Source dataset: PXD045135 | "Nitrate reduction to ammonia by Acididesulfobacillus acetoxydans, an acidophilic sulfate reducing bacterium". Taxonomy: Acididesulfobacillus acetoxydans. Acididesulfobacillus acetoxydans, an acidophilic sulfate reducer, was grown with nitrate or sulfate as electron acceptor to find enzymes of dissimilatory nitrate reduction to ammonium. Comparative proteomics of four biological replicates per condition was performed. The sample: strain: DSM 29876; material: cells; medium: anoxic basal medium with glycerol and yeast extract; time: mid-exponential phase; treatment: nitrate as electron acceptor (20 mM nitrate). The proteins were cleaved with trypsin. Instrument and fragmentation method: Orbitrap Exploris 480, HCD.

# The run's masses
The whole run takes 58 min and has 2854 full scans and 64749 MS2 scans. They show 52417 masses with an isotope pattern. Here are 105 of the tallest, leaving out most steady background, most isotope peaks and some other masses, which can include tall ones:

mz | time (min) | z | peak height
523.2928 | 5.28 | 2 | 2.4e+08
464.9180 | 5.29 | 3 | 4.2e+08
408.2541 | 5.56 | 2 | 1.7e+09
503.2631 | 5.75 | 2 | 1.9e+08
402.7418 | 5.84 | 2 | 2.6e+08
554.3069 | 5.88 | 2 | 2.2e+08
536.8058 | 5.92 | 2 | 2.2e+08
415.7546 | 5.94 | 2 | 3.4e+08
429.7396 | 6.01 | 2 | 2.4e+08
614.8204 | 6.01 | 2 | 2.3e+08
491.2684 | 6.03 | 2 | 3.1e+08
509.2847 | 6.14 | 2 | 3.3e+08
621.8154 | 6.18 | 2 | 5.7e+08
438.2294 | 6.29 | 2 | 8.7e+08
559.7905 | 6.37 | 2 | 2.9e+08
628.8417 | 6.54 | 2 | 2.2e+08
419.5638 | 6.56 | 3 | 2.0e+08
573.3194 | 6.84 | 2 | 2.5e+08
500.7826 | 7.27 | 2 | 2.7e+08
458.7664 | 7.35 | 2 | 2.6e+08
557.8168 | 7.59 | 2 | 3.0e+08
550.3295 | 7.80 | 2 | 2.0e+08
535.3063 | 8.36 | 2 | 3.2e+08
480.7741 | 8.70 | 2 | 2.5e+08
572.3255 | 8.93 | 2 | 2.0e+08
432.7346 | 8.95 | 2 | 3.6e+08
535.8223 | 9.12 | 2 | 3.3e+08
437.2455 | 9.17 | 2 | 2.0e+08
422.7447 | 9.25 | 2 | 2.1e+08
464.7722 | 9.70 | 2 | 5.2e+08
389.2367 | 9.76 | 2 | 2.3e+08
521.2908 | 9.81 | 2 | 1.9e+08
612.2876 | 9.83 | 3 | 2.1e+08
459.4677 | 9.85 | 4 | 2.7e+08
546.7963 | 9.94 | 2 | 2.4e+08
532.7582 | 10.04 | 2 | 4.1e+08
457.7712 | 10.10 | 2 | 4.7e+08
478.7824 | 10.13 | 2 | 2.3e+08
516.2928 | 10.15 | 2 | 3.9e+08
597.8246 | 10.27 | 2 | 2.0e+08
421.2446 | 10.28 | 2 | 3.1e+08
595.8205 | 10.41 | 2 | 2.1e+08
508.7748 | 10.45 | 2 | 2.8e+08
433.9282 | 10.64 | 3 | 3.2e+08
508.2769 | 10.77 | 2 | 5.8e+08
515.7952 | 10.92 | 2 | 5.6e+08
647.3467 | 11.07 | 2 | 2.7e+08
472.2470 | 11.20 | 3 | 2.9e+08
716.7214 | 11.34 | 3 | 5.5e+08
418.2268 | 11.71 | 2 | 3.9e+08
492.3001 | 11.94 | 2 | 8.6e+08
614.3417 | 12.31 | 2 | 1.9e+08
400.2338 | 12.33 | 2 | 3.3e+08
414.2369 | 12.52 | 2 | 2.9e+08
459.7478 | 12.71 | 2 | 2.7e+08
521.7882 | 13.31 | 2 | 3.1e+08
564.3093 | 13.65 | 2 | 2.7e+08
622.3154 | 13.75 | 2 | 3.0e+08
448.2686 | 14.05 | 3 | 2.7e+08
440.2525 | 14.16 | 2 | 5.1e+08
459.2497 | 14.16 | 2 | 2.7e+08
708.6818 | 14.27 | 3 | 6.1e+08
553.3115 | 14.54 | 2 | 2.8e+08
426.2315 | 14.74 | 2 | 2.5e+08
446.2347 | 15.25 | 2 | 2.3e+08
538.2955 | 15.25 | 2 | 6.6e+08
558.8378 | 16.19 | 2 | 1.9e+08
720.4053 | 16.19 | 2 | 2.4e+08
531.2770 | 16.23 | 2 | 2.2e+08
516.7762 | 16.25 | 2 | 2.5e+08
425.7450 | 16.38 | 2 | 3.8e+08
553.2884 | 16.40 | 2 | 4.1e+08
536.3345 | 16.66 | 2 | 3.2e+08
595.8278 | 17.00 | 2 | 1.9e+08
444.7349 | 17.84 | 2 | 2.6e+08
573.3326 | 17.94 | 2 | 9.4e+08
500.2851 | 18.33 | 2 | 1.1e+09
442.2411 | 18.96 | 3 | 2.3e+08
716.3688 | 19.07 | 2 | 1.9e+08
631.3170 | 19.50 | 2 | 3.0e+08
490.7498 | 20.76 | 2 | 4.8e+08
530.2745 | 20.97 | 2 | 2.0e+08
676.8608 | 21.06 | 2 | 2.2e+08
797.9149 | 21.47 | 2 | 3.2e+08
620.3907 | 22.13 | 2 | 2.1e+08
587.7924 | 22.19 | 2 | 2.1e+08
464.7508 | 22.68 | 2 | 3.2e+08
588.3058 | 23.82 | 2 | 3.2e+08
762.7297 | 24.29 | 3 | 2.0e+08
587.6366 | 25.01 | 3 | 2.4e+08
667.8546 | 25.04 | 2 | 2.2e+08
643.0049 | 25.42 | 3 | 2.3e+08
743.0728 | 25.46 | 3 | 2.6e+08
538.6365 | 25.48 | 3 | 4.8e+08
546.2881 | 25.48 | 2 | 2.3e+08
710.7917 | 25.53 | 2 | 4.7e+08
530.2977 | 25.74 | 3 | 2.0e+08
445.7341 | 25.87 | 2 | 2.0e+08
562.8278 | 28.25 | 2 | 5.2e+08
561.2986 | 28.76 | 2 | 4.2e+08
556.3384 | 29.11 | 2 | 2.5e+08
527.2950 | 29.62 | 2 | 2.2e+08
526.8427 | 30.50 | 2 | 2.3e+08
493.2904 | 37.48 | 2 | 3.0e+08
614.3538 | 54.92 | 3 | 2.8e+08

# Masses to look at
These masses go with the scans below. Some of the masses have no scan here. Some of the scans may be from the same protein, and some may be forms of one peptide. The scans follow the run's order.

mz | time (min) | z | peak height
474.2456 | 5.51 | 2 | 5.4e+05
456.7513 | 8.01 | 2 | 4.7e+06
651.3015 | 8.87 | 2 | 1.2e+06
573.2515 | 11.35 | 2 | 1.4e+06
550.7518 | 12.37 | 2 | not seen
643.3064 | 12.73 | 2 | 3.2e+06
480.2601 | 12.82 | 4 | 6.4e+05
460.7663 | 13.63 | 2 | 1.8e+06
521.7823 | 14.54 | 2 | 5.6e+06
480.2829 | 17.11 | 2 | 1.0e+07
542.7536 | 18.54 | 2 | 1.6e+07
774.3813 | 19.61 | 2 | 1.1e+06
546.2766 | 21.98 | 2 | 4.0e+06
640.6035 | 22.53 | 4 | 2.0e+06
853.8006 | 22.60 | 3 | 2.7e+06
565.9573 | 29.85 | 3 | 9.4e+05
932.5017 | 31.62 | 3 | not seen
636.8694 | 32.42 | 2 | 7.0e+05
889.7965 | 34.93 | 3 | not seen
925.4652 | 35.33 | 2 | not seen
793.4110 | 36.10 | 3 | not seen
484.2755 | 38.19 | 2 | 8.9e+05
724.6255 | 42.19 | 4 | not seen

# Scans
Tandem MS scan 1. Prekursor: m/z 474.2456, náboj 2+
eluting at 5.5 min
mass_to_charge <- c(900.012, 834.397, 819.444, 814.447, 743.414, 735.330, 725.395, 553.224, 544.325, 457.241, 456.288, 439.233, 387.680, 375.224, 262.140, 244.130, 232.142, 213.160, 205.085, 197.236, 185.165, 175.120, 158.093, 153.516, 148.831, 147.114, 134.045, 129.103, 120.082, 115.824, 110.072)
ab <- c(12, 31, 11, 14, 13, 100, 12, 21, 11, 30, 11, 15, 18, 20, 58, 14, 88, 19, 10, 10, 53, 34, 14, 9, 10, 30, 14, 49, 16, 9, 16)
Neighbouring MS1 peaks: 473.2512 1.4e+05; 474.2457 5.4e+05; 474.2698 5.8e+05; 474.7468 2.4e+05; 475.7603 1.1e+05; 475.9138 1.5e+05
Ion assignments: 134.05 is y1, 205.09 is y2, 735.33 is y7, 834.40 is y8, 213.16 is b2, 456.29 is b4, 743.41 is b7, 814.45 is b8, 725.40 is b7-H2O, 185.17 is a2
Interpretation: LVSREGTAD 99%
From: UTP--glucose-1-phosphate uridylyltransferase (DEACI_0267, A0A8S0WVJ6)

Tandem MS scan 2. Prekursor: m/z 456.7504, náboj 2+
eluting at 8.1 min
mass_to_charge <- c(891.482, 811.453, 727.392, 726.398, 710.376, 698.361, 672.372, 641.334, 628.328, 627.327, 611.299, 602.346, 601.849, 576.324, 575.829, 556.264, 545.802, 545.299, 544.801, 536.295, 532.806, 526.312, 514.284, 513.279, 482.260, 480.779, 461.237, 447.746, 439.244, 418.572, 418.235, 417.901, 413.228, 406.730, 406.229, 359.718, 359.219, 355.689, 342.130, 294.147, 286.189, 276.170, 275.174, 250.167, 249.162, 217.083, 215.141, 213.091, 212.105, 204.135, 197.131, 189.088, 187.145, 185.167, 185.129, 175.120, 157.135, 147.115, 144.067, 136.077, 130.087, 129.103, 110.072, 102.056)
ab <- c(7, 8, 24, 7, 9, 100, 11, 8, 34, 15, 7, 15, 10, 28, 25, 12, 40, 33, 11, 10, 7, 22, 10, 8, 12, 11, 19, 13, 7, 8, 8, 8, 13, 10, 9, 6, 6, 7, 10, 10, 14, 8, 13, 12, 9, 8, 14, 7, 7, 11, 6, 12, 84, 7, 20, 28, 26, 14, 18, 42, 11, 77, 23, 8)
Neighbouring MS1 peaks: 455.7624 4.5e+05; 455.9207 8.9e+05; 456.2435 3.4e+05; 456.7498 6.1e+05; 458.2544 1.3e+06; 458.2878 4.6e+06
Ion assignments: 175.12 is y1, 276.17 is y2, 413.23 is y3, 526.31 is y4, 641.33 is y5, 698.36 is y6, 811.45 is y7, 406.23 is y7²⁺, 215.14 is b2, 197.13 is b2-H2O, 482.26 is b5-H2O, 187.15 is a2, 447.75 is p-H2O²⁺, 110.07 is H immonium
Interpretation: TLGDIHTR 99%
From: Spore germination YpeB (DEACI_0389, A0A8S0WE16)

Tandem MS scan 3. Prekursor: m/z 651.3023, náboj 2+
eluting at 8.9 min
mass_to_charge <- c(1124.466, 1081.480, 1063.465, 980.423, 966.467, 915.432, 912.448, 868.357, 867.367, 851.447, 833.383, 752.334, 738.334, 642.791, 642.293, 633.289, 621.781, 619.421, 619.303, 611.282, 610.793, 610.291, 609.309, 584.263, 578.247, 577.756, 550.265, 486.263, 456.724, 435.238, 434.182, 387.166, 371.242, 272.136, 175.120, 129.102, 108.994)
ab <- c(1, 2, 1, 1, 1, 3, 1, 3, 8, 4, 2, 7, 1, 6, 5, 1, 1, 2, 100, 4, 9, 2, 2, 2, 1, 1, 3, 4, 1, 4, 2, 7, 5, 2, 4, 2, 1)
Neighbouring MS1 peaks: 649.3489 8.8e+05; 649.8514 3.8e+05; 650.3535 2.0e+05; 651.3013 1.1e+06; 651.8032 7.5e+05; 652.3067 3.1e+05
Ion assignments: 175.12 is y1, 435.24 is y3, 550.27 is y4, 915.43 is y7, 272.14 is b2, 387.17 is b3, 752.33 is b6, 867.37 is b7, 434.18 is b7²⁺, 371.24 is y3-CH4SO, 966.47 is y8-CH4SO, 619.30 is b5-H2O, 642.29 is p-H2O²⁺, 642.79 is p-NH3²⁺
Interpretation: RDDLHDDLM[Oxidation]R 99%
From: UTP--glucose-1-phosphate uridylyltransferase (DEACI_0267, A0A8S0WVJ6)

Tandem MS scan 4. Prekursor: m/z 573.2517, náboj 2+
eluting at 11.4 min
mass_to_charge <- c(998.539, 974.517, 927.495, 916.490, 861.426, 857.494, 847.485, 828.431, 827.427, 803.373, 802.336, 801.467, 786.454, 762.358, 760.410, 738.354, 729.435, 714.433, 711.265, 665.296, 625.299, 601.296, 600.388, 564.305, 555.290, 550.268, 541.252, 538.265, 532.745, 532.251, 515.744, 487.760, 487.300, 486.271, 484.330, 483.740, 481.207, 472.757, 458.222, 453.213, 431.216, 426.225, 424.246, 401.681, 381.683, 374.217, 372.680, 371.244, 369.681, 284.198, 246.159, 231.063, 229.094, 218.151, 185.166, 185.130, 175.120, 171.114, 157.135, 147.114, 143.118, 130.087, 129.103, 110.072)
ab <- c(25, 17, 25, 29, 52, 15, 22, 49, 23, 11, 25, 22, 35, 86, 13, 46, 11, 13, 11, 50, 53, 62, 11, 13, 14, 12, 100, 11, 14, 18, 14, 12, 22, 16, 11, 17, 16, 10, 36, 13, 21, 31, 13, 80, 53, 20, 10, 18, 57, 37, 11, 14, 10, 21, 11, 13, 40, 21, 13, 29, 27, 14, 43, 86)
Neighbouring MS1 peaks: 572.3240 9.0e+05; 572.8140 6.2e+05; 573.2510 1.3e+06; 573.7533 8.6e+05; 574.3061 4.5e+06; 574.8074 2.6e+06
Against scan 3, the neutral mass is about 156.10 Da lighter. Recurring here: that scan's y1 and y4. Shifted by that mass: that scan's b3 to 231.06 (b2 here), b7 to 711.27 (b6 here).
Ion assignments: 175.12 is y1, 550.27 is y4, 665.30 is y5, 401.68 is y6²⁺, 458.22 is y7²⁺, 515.74 is y8²⁺, 231.06 is b2, 481.21 is b4, 711.27 is b6, 371.24 is y3-CH4SO, 486.27 is y4-CH4SO, 532.25 is y4-H2O, 601.30 is y5-CH4SO, 738.35 is y6-CH4SO, 369.68 is y6-CH4SO²⁺, 426.23 is y7-CH4SO²⁺, 483.74 is y8-CH4SO²⁺, 453.21 is a4, 541.25 is p-CH4SO²⁺, 110.07 is H immonium
Interpretation: DDLHDDLM[Oxidation]R 99%
From: UTP--glucose-1-phosphate uridylyltransferase (DEACI_0267, A0A8S0WVJ6)
Likely co-fragmented peptide: NNDSNLIQAR (2+), giving 229.09 is b2, 246.16 is y2, 374.22 is y3, 487.30 is y4, 600.39 is y5, 714.43 is y6, 801.47 is y7, 916.49 is y8

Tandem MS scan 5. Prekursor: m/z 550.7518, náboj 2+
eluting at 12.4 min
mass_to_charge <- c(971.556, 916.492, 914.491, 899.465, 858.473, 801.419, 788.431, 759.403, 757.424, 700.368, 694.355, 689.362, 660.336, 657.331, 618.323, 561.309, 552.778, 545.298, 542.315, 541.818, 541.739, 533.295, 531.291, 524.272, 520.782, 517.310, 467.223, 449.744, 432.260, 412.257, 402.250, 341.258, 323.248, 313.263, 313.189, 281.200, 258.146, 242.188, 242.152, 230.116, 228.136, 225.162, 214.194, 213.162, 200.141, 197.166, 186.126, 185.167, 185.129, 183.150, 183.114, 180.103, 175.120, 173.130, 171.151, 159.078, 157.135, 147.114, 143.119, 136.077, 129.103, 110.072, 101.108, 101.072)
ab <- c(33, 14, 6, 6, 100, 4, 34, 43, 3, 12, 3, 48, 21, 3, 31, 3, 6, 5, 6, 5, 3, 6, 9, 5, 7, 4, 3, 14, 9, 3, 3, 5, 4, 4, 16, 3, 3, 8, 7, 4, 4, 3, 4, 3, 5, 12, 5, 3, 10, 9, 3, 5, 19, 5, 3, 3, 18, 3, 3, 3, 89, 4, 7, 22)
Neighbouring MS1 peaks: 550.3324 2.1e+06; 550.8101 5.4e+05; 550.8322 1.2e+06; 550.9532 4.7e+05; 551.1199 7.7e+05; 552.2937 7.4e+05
Ion assignments: 175.12 is y1, 467.22 is y3, 694.36 is y5, 101.07 is a1, 541.74 is p-H2O²⁺, 136.08 is Y immonium
Interpretation: QMM[Oxidation]NIYER 80%; QM[Oxidation]MNIYER 5%
The fragments leave the site open.
From: UTP--glucose-1-phosphate uridylyltransferase (DEACI_0267, A0A8S0WVJ6)
Likely co-fragmented peptide: ALQVAGETGVR (2+), giving 185.13 is b2, 313.19 is b3, 412.26 is b4, 618.32 is y6, 689.36 is y7, 788.43 is y8

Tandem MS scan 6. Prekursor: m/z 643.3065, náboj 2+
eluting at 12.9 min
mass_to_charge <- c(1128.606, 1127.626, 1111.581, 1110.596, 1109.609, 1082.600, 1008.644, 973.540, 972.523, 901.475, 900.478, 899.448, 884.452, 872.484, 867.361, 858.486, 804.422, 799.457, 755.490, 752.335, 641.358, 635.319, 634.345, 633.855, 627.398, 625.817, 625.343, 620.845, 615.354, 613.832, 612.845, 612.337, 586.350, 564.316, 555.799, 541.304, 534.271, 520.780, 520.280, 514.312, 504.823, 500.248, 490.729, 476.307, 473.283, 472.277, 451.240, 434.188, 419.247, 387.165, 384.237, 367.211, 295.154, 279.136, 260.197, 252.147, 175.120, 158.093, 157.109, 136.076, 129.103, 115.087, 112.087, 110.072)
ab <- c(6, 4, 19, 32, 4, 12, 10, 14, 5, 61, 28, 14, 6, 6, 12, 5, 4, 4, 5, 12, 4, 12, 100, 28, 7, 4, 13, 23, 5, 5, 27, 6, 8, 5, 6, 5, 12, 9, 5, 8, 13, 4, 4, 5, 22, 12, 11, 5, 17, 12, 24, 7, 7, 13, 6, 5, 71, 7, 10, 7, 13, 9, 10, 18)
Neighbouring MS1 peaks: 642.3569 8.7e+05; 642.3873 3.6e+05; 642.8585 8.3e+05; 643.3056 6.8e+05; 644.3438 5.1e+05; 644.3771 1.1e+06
Compared with scan 3, the neutral mass is about 15.99 Da lighter. Recurring here: that scan's b3, b6, b7, b7²⁺ and y1. Moved by the same mass: scan 3's y3 to 419.25, y4 to 534.27, y7 to 899.45.
Ion assignments: 175.12 is y1, 419.25 is y3, 534.27 is y4, 899.45 is y7, 387.17 is b3, 500.25 is b4, 752.34 is b6, 867.36 is b7, 434.19 is b7²⁺, 490.73 is b8²⁺, 157.11 is y1-H2O, 158.09 is y1-NH3, 110.07 is H immonium, 112.09 is R-NH3 immonium
Interpretation: RDDLHDDLMR 99%
From: UTP--glucose-1-phosphate uridylyltransferase (DEACI_0267, A0A8S0WVJ6)
Likely co-fragmented peptide: IYGPVKLPGKGR (2+), giving 514.31 is y5, 627.40 is y6, 755.49 is y7, 1008.64 is y10

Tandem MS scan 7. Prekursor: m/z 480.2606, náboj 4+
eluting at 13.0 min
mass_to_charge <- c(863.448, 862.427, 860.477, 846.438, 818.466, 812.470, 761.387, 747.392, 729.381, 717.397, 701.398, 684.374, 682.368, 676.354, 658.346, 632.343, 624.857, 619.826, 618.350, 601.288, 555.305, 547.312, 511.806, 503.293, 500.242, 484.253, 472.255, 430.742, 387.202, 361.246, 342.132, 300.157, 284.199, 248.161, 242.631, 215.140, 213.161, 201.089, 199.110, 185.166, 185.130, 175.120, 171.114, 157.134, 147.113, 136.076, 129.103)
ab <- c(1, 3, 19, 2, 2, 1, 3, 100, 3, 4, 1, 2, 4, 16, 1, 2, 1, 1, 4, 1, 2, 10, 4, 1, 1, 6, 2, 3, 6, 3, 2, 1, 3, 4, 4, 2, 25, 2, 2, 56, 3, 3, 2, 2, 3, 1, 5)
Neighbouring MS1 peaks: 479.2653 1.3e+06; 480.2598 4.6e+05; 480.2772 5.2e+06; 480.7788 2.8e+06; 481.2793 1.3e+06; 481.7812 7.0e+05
Ion assignments: 175.12 is y1, 387.20 is y3, 484.25 is y4, 242.63 is y4²⁺, 684.37 is b6, 812.47 is b7, 511.81 is b9²⁺, 624.86 is b11²⁺, 682.37 is b12²⁺, 503.29 is b9-NH3²⁺, 863.45 is b16-H2O²⁺
Interpretation: ARDLVEKPLPEDAPPDR 90%
From: UTP--glucose-1-phosphate uridylyltransferase (DEACI_0267, A0A8S0WVJ6)
Likely co-fragmented peptide: VLAEGELTK (2+), giving 147.11 is y1, 213.16 is b2, 248.16 is y2, 284.20 is b3, 361.25 is y3, 547.31 is y5, 676.35 is y6, 747.39 is y7, 860.48 is y8

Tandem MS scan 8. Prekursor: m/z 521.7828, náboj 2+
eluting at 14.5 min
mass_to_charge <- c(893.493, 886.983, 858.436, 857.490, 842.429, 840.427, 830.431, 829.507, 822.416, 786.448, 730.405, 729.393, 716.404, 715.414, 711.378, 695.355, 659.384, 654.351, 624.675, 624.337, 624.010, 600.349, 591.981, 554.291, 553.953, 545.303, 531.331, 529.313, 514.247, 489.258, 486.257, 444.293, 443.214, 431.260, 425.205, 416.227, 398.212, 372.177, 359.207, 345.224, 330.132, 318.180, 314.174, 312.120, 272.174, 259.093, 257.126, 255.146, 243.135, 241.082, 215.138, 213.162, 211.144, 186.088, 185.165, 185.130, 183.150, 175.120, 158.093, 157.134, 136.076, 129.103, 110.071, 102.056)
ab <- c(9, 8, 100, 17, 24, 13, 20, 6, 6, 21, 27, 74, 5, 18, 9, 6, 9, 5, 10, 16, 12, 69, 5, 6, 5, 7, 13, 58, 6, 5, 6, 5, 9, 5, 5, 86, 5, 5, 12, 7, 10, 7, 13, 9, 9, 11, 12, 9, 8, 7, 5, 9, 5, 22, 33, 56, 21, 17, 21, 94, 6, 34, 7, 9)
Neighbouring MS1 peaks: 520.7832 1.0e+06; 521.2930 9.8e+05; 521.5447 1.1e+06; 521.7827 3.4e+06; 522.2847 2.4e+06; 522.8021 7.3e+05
Ion assignments: 175.12 is y1, 272.17 is y2, 359.21 is y3, 416.23 is y4, 529.31 is y5, 600.35 is y6, 729.39 is y7, 858.44 is y8, 185.13 is b2, 314.17 is b3, 443.21 is b4, 158.09 is y1-NH3, 255.15 is y2-NH3, 711.38 is y7-H2O, 840.43 is y8-H2O, 425.21 is b4-H2O, 157.13 is a2, 215.14 is int LE-CO, 241.08 is int EE-H2O, 243.14 is int LE, 259.09 is int EE, 312.12 is int EEA-H2O, 330.13 is int EEA, 372.18 is int LEE, 102.06 is E immonium
Interpretation: ALEEALGSPR 99%
From: Antifreeze-like/N-acetylneuraminic acid synthase C-terminal (DEACI_2064, A0A8S0WRA5)
Likely co-fragmented peptide: VLPISERHEKYAQSVVAR (4+), giving 213.16 is b2, 345.22 is y3, 444.29 is y4, 531.33 is y5, 659.38 is y6, 893.49 is y8

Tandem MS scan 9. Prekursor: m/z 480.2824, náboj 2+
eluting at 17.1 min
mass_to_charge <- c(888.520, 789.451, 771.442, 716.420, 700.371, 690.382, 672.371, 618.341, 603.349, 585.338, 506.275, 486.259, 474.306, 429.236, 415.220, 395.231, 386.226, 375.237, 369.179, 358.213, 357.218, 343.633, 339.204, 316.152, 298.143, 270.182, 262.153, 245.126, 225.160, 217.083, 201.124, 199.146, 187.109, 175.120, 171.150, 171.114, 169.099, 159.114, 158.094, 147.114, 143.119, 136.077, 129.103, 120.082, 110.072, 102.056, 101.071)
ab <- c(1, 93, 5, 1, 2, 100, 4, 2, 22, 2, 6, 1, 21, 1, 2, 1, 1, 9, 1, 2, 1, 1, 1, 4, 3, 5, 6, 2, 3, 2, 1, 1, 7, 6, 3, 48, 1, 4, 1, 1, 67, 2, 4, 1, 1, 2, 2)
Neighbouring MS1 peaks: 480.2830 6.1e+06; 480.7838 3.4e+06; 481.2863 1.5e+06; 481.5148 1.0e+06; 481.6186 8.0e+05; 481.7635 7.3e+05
Ion assignments: 175.12 is y1, 262.15 is y2, 375.24 is y3, 474.31 is y4, 603.35 is y5, 690.38 is y6, 789.45 is y7, 395.23 is y7²⁺, 888.52 is y8, 171.11 is b2, 270.18 is b3, 357.22 is b4, 486.26 is b5, 158.09 is y1-NH3, 245.13 is y2-NH3, 358.21 is y3-NH3, 585.34 is y5-H2O, 672.37 is y6-H2O, 771.44 is y7-H2O, 386.23 is y7-H2O²⁺, 339.20 is b4-H2O, 143.12 is a2, 159.11 is int VS-CO, 169.10 is int VS-H2O, 171.15 is int VV-CO, 187.11 is int VS, 199.15 is int VV, 201.12 is int LS, 217.08 is int SE, 298.14 is int VSE-H2O, 316.15 is int VSE, 415.22 is int VVSE, 429.24 is int SEVL, 102.06 is E immonium
Interpretation: AVVSEVLSR 99%
From: BON domain protein (DEACI_2082, A0A8S0Y300)

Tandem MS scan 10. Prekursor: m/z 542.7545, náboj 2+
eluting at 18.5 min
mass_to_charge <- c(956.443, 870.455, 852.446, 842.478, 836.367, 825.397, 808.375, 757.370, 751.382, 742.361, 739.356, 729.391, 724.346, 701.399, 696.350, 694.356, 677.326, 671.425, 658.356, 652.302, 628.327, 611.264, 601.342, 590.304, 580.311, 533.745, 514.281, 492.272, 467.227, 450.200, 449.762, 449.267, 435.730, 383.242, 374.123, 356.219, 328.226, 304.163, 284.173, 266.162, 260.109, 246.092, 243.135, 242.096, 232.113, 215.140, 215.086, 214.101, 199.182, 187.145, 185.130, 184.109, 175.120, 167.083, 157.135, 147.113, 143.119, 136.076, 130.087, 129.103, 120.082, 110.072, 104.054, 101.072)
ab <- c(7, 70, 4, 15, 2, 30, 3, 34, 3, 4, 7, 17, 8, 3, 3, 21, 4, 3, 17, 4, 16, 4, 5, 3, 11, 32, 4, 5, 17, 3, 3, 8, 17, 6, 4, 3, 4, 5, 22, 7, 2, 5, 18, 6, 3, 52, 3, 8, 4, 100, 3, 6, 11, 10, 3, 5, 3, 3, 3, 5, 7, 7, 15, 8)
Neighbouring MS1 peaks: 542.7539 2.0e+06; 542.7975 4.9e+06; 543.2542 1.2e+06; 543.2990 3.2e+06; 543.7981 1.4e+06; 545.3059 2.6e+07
Ion assignments: 175.12 is y1, 304.16 is y2, 467.23 is y3, 580.31 is y4, 694.36 is y5, 825.40 is y6, 956.44 is y7, 260.11 is b2, 450.20 is y3-NH3, 677.33 is y5-NH3, 808.38 is y6-NH3, 242.10 is b2-H2O, 374.12 is b3-NH3, 101.07 is a1, 232.11 is a2, 533.75 is p-H2O²⁺, 104.05 is M immonium, 136.08 is Y immonium
Interpretation: QMMNIYER 99%
From: UTP--glucose-1-phosphate uridylyltransferase (DEACI_0267, A0A8S0WVJ6)
Likely co-fragmented peptide: TLLENMVHK (2+), giving 147.11 is y1, 215.14 is b2, 284.17 is y2, 328.23 is b3, 383.24 is y3, 514.28 is y4, 628.33 is y5, 757.37 is y6, 870.46 is y7

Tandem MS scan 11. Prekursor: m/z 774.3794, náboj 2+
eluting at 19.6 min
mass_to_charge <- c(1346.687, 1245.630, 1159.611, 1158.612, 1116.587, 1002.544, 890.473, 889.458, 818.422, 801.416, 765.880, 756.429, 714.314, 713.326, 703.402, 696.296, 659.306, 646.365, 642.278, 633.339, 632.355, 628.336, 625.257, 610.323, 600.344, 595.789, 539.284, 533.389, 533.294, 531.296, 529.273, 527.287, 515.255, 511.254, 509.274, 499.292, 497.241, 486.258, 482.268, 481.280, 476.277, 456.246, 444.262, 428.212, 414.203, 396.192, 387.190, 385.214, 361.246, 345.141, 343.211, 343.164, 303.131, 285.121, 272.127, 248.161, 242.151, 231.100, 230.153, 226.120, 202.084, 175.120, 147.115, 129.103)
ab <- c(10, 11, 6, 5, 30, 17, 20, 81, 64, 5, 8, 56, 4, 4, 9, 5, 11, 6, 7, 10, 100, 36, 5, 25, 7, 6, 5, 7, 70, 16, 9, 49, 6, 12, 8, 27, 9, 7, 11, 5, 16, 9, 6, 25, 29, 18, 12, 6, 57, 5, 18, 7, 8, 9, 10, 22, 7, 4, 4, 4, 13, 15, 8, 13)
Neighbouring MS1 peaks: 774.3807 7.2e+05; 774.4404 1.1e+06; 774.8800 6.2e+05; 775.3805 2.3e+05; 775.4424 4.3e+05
Ion assignments: 175.12 is y1, 343.21 is y3, 444.26 is y4, 531.30 is y5, 818.42 is y7, 889.46 is y8, 1002.54 is y9, 1116.59 is y10, 1245.63 is y11, 1346.69 is y12, 202.08 is b2, 303.13 is b3, 659.31 is b6, 285.12 is b3-H2O, 642.28 is b6-NH3, 345.14 is int NTE, 387.19 is int TSTP
Interpretation: SNTENLAWTSTPAR 99%
From: Spore germination YpeB (DEACI_0389, A0A8S0WE16)

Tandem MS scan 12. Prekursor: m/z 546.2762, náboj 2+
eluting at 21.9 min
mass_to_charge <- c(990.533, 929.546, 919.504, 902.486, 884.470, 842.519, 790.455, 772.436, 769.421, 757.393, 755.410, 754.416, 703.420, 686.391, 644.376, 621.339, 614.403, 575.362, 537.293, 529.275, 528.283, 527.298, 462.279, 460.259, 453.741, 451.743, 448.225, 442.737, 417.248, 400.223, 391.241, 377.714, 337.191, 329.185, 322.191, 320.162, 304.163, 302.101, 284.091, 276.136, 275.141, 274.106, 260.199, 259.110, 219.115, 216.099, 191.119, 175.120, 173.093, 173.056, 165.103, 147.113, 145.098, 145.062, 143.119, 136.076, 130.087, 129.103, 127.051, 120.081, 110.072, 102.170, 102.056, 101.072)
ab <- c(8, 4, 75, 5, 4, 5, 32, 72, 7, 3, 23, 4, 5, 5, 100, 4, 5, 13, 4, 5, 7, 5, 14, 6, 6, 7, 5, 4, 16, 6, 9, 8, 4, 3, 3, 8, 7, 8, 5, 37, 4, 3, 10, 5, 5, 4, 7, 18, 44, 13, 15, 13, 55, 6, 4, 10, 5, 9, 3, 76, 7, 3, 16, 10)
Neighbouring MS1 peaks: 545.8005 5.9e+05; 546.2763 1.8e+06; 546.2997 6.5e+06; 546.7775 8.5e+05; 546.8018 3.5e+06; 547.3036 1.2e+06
Ion assignments: 147.11 is y1, 260.20 is y2, 391.24 is y3, 462.28 is y4, 575.36 is y5, 703.42 is y6, 790.46 is y7, 919.50 is y8, 460.26 is y8²⁺, 173.06 is b2, 302.10 is b3, 129.10 is y1-H2O, 130.09 is y1-NH3, 686.39 is y6-NH3, 772.44 is y7-H2O, 902.49 is y8-NH3, 451.74 is y8-NH3²⁺, 284.09 is b3-H2O, 145.06 is a2, 274.11 is a3, 329.19 is int SQL, 400.22 is int SQLA, 101.07 is Q immonium, 102.06 is E immonium
Interpretation: DGESQLAMLK 99%
From: Antifreeze-like/N-acetylneuraminic acid synthase C-terminal (DEACI_2064, A0A8S0WRA5)
Likely co-fragmented peptide: TAFQVQLER (2+), giving 173.09 is b2, 175.12 is y1, 304.16 is y2, 320.16 is b3, 417.25 is y3, 448.23 is b4, 644.38 is y5

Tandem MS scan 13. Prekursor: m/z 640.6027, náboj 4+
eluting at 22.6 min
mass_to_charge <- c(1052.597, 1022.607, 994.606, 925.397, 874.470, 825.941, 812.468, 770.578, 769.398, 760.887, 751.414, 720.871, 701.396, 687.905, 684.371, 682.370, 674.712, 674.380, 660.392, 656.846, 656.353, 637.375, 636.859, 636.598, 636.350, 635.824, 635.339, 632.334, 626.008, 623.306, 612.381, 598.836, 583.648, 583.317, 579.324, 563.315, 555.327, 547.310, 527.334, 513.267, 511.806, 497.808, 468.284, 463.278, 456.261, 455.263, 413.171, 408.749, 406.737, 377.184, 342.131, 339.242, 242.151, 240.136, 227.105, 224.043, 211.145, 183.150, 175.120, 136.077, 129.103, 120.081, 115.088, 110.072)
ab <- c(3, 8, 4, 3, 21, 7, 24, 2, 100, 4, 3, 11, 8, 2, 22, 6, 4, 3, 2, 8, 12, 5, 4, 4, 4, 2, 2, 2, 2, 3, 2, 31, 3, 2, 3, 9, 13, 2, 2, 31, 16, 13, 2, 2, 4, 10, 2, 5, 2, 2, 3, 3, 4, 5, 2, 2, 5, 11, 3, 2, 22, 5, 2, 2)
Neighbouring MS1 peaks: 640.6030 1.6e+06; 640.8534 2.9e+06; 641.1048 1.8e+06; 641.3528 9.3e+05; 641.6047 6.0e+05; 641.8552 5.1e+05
Compared with scan 7, the neutral mass is about 641.37 Da heavier. The peaks in common include scan 7's b6, b7, b9²⁺, b12²⁺ and y1. Shifted by that mass, divided by the ion's charge: that scan's y4²⁺ to 563.32 (y10²⁺ here).
Ion assignments: 175.12 is y1, 547.31 is y5, 660.39 is y6, 408.75 is y7²⁺, 563.32 is y10²⁺, 598.84 is y11²⁺, 656.35 is y12²⁺, 720.87 is y13²⁺, 769.40 is y14²⁺, 513.27 is y14³⁺, 825.94 is y15²⁺, 874.47 is y16²⁺, 583.32 is y16³⁺, 626.01 is y17³⁺, 456.26 is b4, 555.33 is b5, 684.37 is b6, 812.47 is b7, 406.74 is b7²⁺, 455.26 is b8²⁺, 1022.61 is b9, 511.81 is b9²⁺, 682.37 is b12²⁺, 760.89 is y14-NH3²⁺, 527.33 is a5, 994.61 is a9, 636.35 is p-NH3⁴⁺, 183.15 is int PL-CO, 211.15 is int PL, 227.11 is int PE, 339.24 is int KPL, 342.13 is int PED, 413.17 is int PEDA, 468.28 is int EKPL, 623.31 is int PLPEDA, 583.65 is y16³⁺ iso1, 636.60 is p-NH3⁴⁺ iso1
Interpretation: ARDLVEKPLPEDAPPDRLAIMGR 99%
From: UTP--glucose-1-phosphate uridylyltransferase (DEACI_0267, A0A8S0WVJ6)

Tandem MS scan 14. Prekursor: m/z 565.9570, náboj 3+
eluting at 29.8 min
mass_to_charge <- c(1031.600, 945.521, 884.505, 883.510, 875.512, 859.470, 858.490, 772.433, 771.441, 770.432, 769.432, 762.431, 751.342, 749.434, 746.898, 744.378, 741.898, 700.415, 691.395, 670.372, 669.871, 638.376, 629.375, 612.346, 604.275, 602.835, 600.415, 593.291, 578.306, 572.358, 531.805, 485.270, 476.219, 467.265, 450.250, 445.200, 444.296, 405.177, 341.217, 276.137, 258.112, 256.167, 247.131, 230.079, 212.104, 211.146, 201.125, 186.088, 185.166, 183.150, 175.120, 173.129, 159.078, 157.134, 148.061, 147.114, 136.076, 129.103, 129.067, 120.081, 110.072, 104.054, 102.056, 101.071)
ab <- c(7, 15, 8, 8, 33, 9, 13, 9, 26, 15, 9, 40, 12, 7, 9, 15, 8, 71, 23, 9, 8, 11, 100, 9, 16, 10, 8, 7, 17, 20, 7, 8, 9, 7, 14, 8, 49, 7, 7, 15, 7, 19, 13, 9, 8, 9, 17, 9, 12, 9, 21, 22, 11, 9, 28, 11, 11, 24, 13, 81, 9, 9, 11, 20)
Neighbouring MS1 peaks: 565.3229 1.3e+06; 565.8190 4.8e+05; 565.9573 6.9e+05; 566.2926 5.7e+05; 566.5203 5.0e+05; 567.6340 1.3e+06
Ion assignments: 175.12 is y1, 444.30 is y4, 572.36 is y5, 629.38 is y6, 700.42 is y7, 771.44 is y8, 858.49 is y9, 945.52 is y10, 129.07 is b2, 276.14 is b3, 604.28 is b6, 751.34 is b7, 612.35 is y6-NH3, 101.07 is a2, 159.08 is int SA, 186.09 is int GQ, 258.11 is int QE, 405.18 is int FQE, 476.22 is int AFQE, 102.06 is E immonium, 120.08 is F immonium
Interpretation: GAFQEAFSSAAGQGVLR 99%
From: Antifreeze-like/N-acetylneuraminic acid synthase C-terminal (DEACI_2064, A0A8S0WRA5)

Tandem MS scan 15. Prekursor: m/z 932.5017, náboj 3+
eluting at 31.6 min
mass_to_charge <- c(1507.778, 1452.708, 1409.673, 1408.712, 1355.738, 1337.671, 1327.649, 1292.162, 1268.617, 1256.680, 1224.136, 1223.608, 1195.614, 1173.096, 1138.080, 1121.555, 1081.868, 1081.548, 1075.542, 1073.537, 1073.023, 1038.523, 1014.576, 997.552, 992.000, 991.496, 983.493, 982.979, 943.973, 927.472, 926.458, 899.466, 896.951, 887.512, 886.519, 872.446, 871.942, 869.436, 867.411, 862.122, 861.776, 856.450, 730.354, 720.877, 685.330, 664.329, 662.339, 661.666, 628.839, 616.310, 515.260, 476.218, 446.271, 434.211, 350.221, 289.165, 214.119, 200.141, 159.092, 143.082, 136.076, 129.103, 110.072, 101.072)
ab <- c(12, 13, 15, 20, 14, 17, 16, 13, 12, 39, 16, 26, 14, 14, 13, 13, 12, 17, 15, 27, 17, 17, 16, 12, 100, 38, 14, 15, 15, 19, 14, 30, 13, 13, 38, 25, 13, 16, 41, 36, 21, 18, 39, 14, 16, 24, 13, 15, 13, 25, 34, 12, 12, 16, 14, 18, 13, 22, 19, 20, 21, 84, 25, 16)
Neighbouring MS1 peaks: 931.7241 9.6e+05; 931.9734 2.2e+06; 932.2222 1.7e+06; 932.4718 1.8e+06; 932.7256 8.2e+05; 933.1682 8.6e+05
Ion assignments: 446.27 is y4, 886.52 is y9, 1014.58 is y10, 1256.68 is y12, 628.84 is y12²⁺, 1355.74 is y13, 1223.61 is y22²⁺, 1292.16 is y23²⁺, 861.78 is y23³⁺, 350.22 is b3, 685.33 is b6, 899.47 is b8, 1327.65 is b11, 664.33 is b11²⁺, 720.88 is b12²⁺, 129.10 is y1-H2O, 997.55 is y10-NH3, 101.07 is Q immonium, 110.07 is H immonium, 136.08 is Y immonium, 159.09 is W immonium
Interpretation: LVHDGYTLWQNLVNQQGGLNVNGKK 90%
From: Leu/Ile/Val-binding protein homolog 5 (DEACI_1848, A0A8S0Y2U3)
Likely co-fragmented peptide: AAVNEQTYKDFLAKYPSYQVALDQLHNTPENR (4+), giving 143.08 is b2, 289.17 is y2, 515.26 is y4, 616.31 is y5, 730.35 is y6, 867.41 is y7

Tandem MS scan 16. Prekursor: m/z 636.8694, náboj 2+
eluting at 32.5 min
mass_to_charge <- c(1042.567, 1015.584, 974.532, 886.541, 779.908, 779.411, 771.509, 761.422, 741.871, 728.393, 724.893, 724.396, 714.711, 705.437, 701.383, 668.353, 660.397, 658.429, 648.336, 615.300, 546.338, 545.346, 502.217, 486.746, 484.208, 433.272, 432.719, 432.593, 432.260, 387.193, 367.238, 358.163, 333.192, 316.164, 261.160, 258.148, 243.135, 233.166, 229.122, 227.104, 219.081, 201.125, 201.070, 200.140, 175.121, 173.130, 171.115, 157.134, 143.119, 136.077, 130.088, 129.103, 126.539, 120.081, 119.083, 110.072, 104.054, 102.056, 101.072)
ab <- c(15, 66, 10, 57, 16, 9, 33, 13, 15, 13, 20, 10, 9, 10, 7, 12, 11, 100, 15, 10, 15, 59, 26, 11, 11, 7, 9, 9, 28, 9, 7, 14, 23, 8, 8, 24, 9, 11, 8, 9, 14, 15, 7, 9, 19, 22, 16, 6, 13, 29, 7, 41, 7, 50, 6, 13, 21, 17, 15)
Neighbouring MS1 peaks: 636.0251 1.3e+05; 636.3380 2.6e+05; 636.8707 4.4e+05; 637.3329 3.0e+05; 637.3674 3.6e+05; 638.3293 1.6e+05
Ion assignments: 175.12 is y1, 333.19 is y3, 432.26 is y4, 545.35 is y5, 658.43 is y6, 771.51 is y7, 886.54 is y8, 1015.58 is y9, 258.15 is b3, 387.19 is b4, 502.22 is b5, 615.30 is b6, 728.39 is b7, 316.16 is y3-NH3, 484.21 is b5-H2O, 143.12 is int GI-CO, 171.12 is int GI, 173.13 is int VT-CO, 201.13 is int VT, 229.12 is int DI, 243.14 is int IE, 358.16 is int IED, 102.06 is E immonium
Interpretation: SGIEDIIIVTGR 99%
From: UTP--glucose-1-phosphate uridylyltransferase (DEACI_0267, A0A8S0WVJ6)

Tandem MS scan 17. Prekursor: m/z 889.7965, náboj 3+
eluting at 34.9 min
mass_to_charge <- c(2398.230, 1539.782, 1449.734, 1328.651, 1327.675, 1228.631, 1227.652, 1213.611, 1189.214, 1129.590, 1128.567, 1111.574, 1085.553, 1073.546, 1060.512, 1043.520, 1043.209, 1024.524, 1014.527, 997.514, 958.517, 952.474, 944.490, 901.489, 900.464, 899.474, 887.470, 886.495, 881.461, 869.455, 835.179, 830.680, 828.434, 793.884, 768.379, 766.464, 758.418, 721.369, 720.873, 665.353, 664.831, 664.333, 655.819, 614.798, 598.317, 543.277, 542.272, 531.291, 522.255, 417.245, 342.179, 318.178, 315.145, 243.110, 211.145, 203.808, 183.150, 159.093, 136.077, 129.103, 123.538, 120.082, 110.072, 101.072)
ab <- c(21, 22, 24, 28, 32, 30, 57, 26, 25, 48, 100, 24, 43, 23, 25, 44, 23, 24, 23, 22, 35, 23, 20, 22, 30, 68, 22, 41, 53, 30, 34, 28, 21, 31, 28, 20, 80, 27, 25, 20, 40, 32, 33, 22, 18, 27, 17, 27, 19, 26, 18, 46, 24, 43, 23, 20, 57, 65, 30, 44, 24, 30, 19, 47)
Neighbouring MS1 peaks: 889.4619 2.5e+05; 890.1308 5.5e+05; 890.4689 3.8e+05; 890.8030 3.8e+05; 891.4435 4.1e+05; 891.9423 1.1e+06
Against scan 15, the neutral mass is about 128.12 Da lighter. The peaks in common include scan 15's b8, b11²⁺ and b12²⁺. Shifted by that mass: that scan's y9 to 758.42 (y8 here), y12 to 1128.57 (y11 here).
Ion assignments: 318.18 is y3, 417.25 is y4, 531.29 is y5, 758.42 is y8, 1014.53 is y10, 1128.57 is y11, 1227.65 is y12, 1073.55 is y19²⁺, 899.47 is b8, 1085.55 is b9, 543.28 is b9²⁺, 1213.61 is b10, 664.33 is b11²⁺, 720.87 is b12²⁺, 1539.78 is b13, 129.10 is y1-H2O, 869.46 is y9-NH3, 997.51 is y10-NH3, 768.38 is b7-H2O, 881.46 is b8-H2O, 655.82 is b11-NH3²⁺, 1060.51 is b19-NH3²⁺, 243.11 is int QN, 315.15 is int WQ, 342.18 is int VNQ, 542.27 is int LWQN, 101.07 is Q immonium, 110.07 is H immonium, 136.08 is Y immonium, 159.09 is W immonium, 664.83 is b11²⁺ iso1, 721.37 is b12²⁺ iso1
Interpretation: LVHDGYTLWQNLVNQQGGLNVNGK 99%
From: Leu/Ile/Val-binding protein homolog 5 (DEACI_1848, A0A8S0Y2U3)

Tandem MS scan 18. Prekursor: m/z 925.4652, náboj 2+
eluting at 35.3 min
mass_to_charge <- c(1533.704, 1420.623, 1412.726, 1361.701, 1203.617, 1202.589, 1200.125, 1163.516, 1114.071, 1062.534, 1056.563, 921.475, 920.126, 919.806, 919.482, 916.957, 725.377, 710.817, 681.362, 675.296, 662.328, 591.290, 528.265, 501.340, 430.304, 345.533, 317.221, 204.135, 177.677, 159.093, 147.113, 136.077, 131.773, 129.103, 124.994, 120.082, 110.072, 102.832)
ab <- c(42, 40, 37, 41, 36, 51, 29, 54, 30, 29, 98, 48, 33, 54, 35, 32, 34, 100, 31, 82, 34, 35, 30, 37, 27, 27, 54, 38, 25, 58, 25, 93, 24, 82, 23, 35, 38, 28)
Ion assignments: 147.11 is y1, 204.14 is y2, 317.22 is y3, 430.30 is y4, 501.34 is y5, 1163.52 is b11, 675.30 is b12²⁺, 1420.62 is b13, 710.82 is b13²⁺, 1533.70 is b14, 129.10 is y1-H2O, 916.96 is p-NH3²⁺, 136.08 is Y immonium, 159.09 is W immonium
Interpretation: RPGGGMSPMEYWALLGK 90%
From: Antifreeze-like/N-acetylneuraminic acid synthase C-terminal (DEACI_2064, A0A8S0WRA5)

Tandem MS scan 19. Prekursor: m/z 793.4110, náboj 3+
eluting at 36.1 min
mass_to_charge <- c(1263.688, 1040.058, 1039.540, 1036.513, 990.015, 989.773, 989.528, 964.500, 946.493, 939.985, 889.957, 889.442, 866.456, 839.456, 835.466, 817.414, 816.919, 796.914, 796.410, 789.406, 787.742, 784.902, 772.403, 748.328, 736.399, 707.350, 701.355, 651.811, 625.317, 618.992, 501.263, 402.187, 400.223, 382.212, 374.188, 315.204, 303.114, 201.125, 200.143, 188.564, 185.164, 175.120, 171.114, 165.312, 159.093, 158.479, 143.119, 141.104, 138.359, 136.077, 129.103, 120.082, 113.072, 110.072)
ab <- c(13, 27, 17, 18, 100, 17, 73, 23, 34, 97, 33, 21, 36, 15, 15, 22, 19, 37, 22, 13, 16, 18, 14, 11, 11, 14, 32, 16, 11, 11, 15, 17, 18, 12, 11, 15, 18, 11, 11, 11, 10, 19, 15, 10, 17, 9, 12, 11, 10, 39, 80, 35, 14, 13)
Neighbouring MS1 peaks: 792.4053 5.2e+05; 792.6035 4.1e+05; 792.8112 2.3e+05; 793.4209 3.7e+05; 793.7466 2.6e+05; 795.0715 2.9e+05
Ion assignments: no assignments
Interpretation: no peptide assigned

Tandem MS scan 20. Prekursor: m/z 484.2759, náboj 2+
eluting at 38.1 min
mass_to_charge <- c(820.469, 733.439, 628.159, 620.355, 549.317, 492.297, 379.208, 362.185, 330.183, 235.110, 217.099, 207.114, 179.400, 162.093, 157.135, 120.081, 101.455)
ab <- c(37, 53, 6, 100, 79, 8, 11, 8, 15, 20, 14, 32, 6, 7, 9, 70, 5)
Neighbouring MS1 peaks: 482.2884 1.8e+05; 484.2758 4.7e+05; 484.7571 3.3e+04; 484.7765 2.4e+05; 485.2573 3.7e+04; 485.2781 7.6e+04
Ion assignments: 379.21 is y3, 492.30 is y4, 549.32 is y5, 620.36 is y6, 733.44 is y7, 820.47 is y8, 235.11 is b2, 362.19 is y3-NH3, 217.10 is b2-H2O, 330.18 is b3-H2O, 207.11 is a2, 120.08 is F immonium
Interpretation: FSLAGIFGR 99%
From: Spore germination YpeB (DEACI_0389, A0A8S0WE16)

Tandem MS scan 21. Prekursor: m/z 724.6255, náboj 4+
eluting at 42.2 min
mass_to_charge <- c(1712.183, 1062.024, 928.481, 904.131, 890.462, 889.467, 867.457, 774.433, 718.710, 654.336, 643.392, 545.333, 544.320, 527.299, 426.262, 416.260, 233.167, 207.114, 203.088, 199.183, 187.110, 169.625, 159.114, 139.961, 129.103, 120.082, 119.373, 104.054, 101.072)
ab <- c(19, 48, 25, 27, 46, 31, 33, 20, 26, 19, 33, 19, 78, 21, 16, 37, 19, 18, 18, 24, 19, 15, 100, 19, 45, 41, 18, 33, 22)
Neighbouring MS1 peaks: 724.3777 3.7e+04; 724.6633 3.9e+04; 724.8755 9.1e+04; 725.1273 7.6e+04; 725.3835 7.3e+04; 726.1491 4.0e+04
Ion assignments: 416.26 is y4, 544.32 is y5, 643.39 is y6, 774.43 is y7, 889.47 is y8, 187.11 is b2, 527.30 is y5-NH3, 159.11 is a2, 101.07 is Q immonium, 104.05 is M immonium, 120.08 is F immonium
Interpretation: SVELEM[Oxidation]FLEKGDKEELLDMVQGIAR 90%
From: UTP--glucose-1-phosphate uridylyltransferase (DEACI_0267, A0A8S0WVJ6)

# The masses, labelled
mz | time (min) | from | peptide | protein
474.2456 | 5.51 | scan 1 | LVSREGTAD | UTP--glucose-1-phosphate uridylyltransferase (A0A8S0WVJ6)
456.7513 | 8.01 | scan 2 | TLGDIHTR | Spore germination YpeB (A0A8S0WE16)
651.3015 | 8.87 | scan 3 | RDDLHDDLM[Oxidation]R | UTP--glucose-1-phosphate uridylyltransferase (A0A8S0WVJ6)
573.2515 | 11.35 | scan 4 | DDLHDDLM[Oxidation]R | UTP--glucose-1-phosphate uridylyltransferase (A0A8S0WVJ6)
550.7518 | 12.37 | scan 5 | QMM[Oxidation]NIYER (site uncertain) | UTP--glucose-1-phosphate uridylyltransferase (A0A8S0WVJ6)
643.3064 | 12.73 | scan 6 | RDDLHDDLMR | UTP--glucose-1-phosphate uridylyltransferase (A0A8S0WVJ6)
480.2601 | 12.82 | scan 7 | ARDLVEKPLPEDAPPDR | UTP--glucose-1-phosphate uridylyltransferase (A0A8S0WVJ6)
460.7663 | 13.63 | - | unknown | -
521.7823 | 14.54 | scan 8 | ALEEALGSPR | Antifreeze-like/N-acetylneuraminic acid synthase C-terminal (A0A8S0WRA5)
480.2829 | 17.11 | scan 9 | AVVSEVLSR | BON domain protein (A0A8S0Y300)
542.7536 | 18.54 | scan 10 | QMMNIYER | UTP--glucose-1-phosphate uridylyltransferase (A0A8S0WVJ6)
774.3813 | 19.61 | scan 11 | SNTENLAWTSTPAR | Spore germination YpeB (A0A8S0WE16)
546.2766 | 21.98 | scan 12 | DGESQLAMLK | Antifreeze-like/N-acetylneuraminic acid synthase C-terminal (A0A8S0WRA5)
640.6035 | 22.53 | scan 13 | ARDLVEKPLPEDAPPDRLAIMGR | UTP--glucose-1-phosphate uridylyltransferase (A0A8S0WVJ6)
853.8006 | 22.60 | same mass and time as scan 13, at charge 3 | ARDLVEKPLPEDAPPDRLAIMGR | UTP--glucose-1-phosphate uridylyltransferase (A0A8S0WVJ6)
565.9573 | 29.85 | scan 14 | GAFQEAFSSAAGQGVLR | Antifreeze-like/N-acetylneuraminic acid synthase C-terminal (A0A8S0WRA5)
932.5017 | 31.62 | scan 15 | LVHDGYTLWQNLVNQQGGLNVNGKK | Leu/Ile/Val-binding protein homolog 5 (A0A8S0Y2U3)
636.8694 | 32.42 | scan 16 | SGIEDIIIVTGR | UTP--glucose-1-phosphate uridylyltransferase (A0A8S0WVJ6)
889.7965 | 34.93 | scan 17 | LVHDGYTLWQNLVNQQGGLNVNGK | Leu/Ile/Val-binding protein homolog 5 (A0A8S0Y2U3)
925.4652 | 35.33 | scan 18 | RPGGGMSPMEYWALLGK | Antifreeze-like/N-acetylneuraminic acid synthase C-terminal (A0A8S0WRA5)
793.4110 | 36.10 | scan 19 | unknown | -
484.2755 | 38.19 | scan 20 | FSLAGIFGR | Spore germination YpeB (A0A8S0WE16)
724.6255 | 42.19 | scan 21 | SVELEM[Oxidation]FLEKGDKEELLDMVQGIAR | UTP--glucose-1-phosphate uridylyltransferase (A0A8S0WVJ6)

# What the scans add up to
- Scans 1, 3, 4, 5, 6, 7, 10, 13, 16 and 21: 8 peptides of UTP--glucose-1-phosphate uridylyltransferase (DEACI_0267, A0A8S0WVJ6). These scans cover residues 48-59, 71-95, 144-151, 185-207, 273-282 and 287-295 of its 295 residues.
- Scans 2, 11 and 20: 3 peptides of Spore germination YpeB (DEACI_0389, A0A8S0WE16). These scans cover residues 134-141 and 156-178 of its 459 residues.
- Scans 8, 12, 14 and 18: 4 peptides of Antifreeze-like/N-acetylneuraminic acid synthase C-terminal (DEACI_2064, A0A8S0WRA5). These scans cover residues 120-129, 236-252, 343-352 and 391-407 of its 426 residues.
- Scans 15 and 17: 2 peptides of Leu/Ile/Val-binding protein homolog 5 (DEACI_1848, A0A8S0Y2U3). These scans cover residues 62-86 of its 417 residues.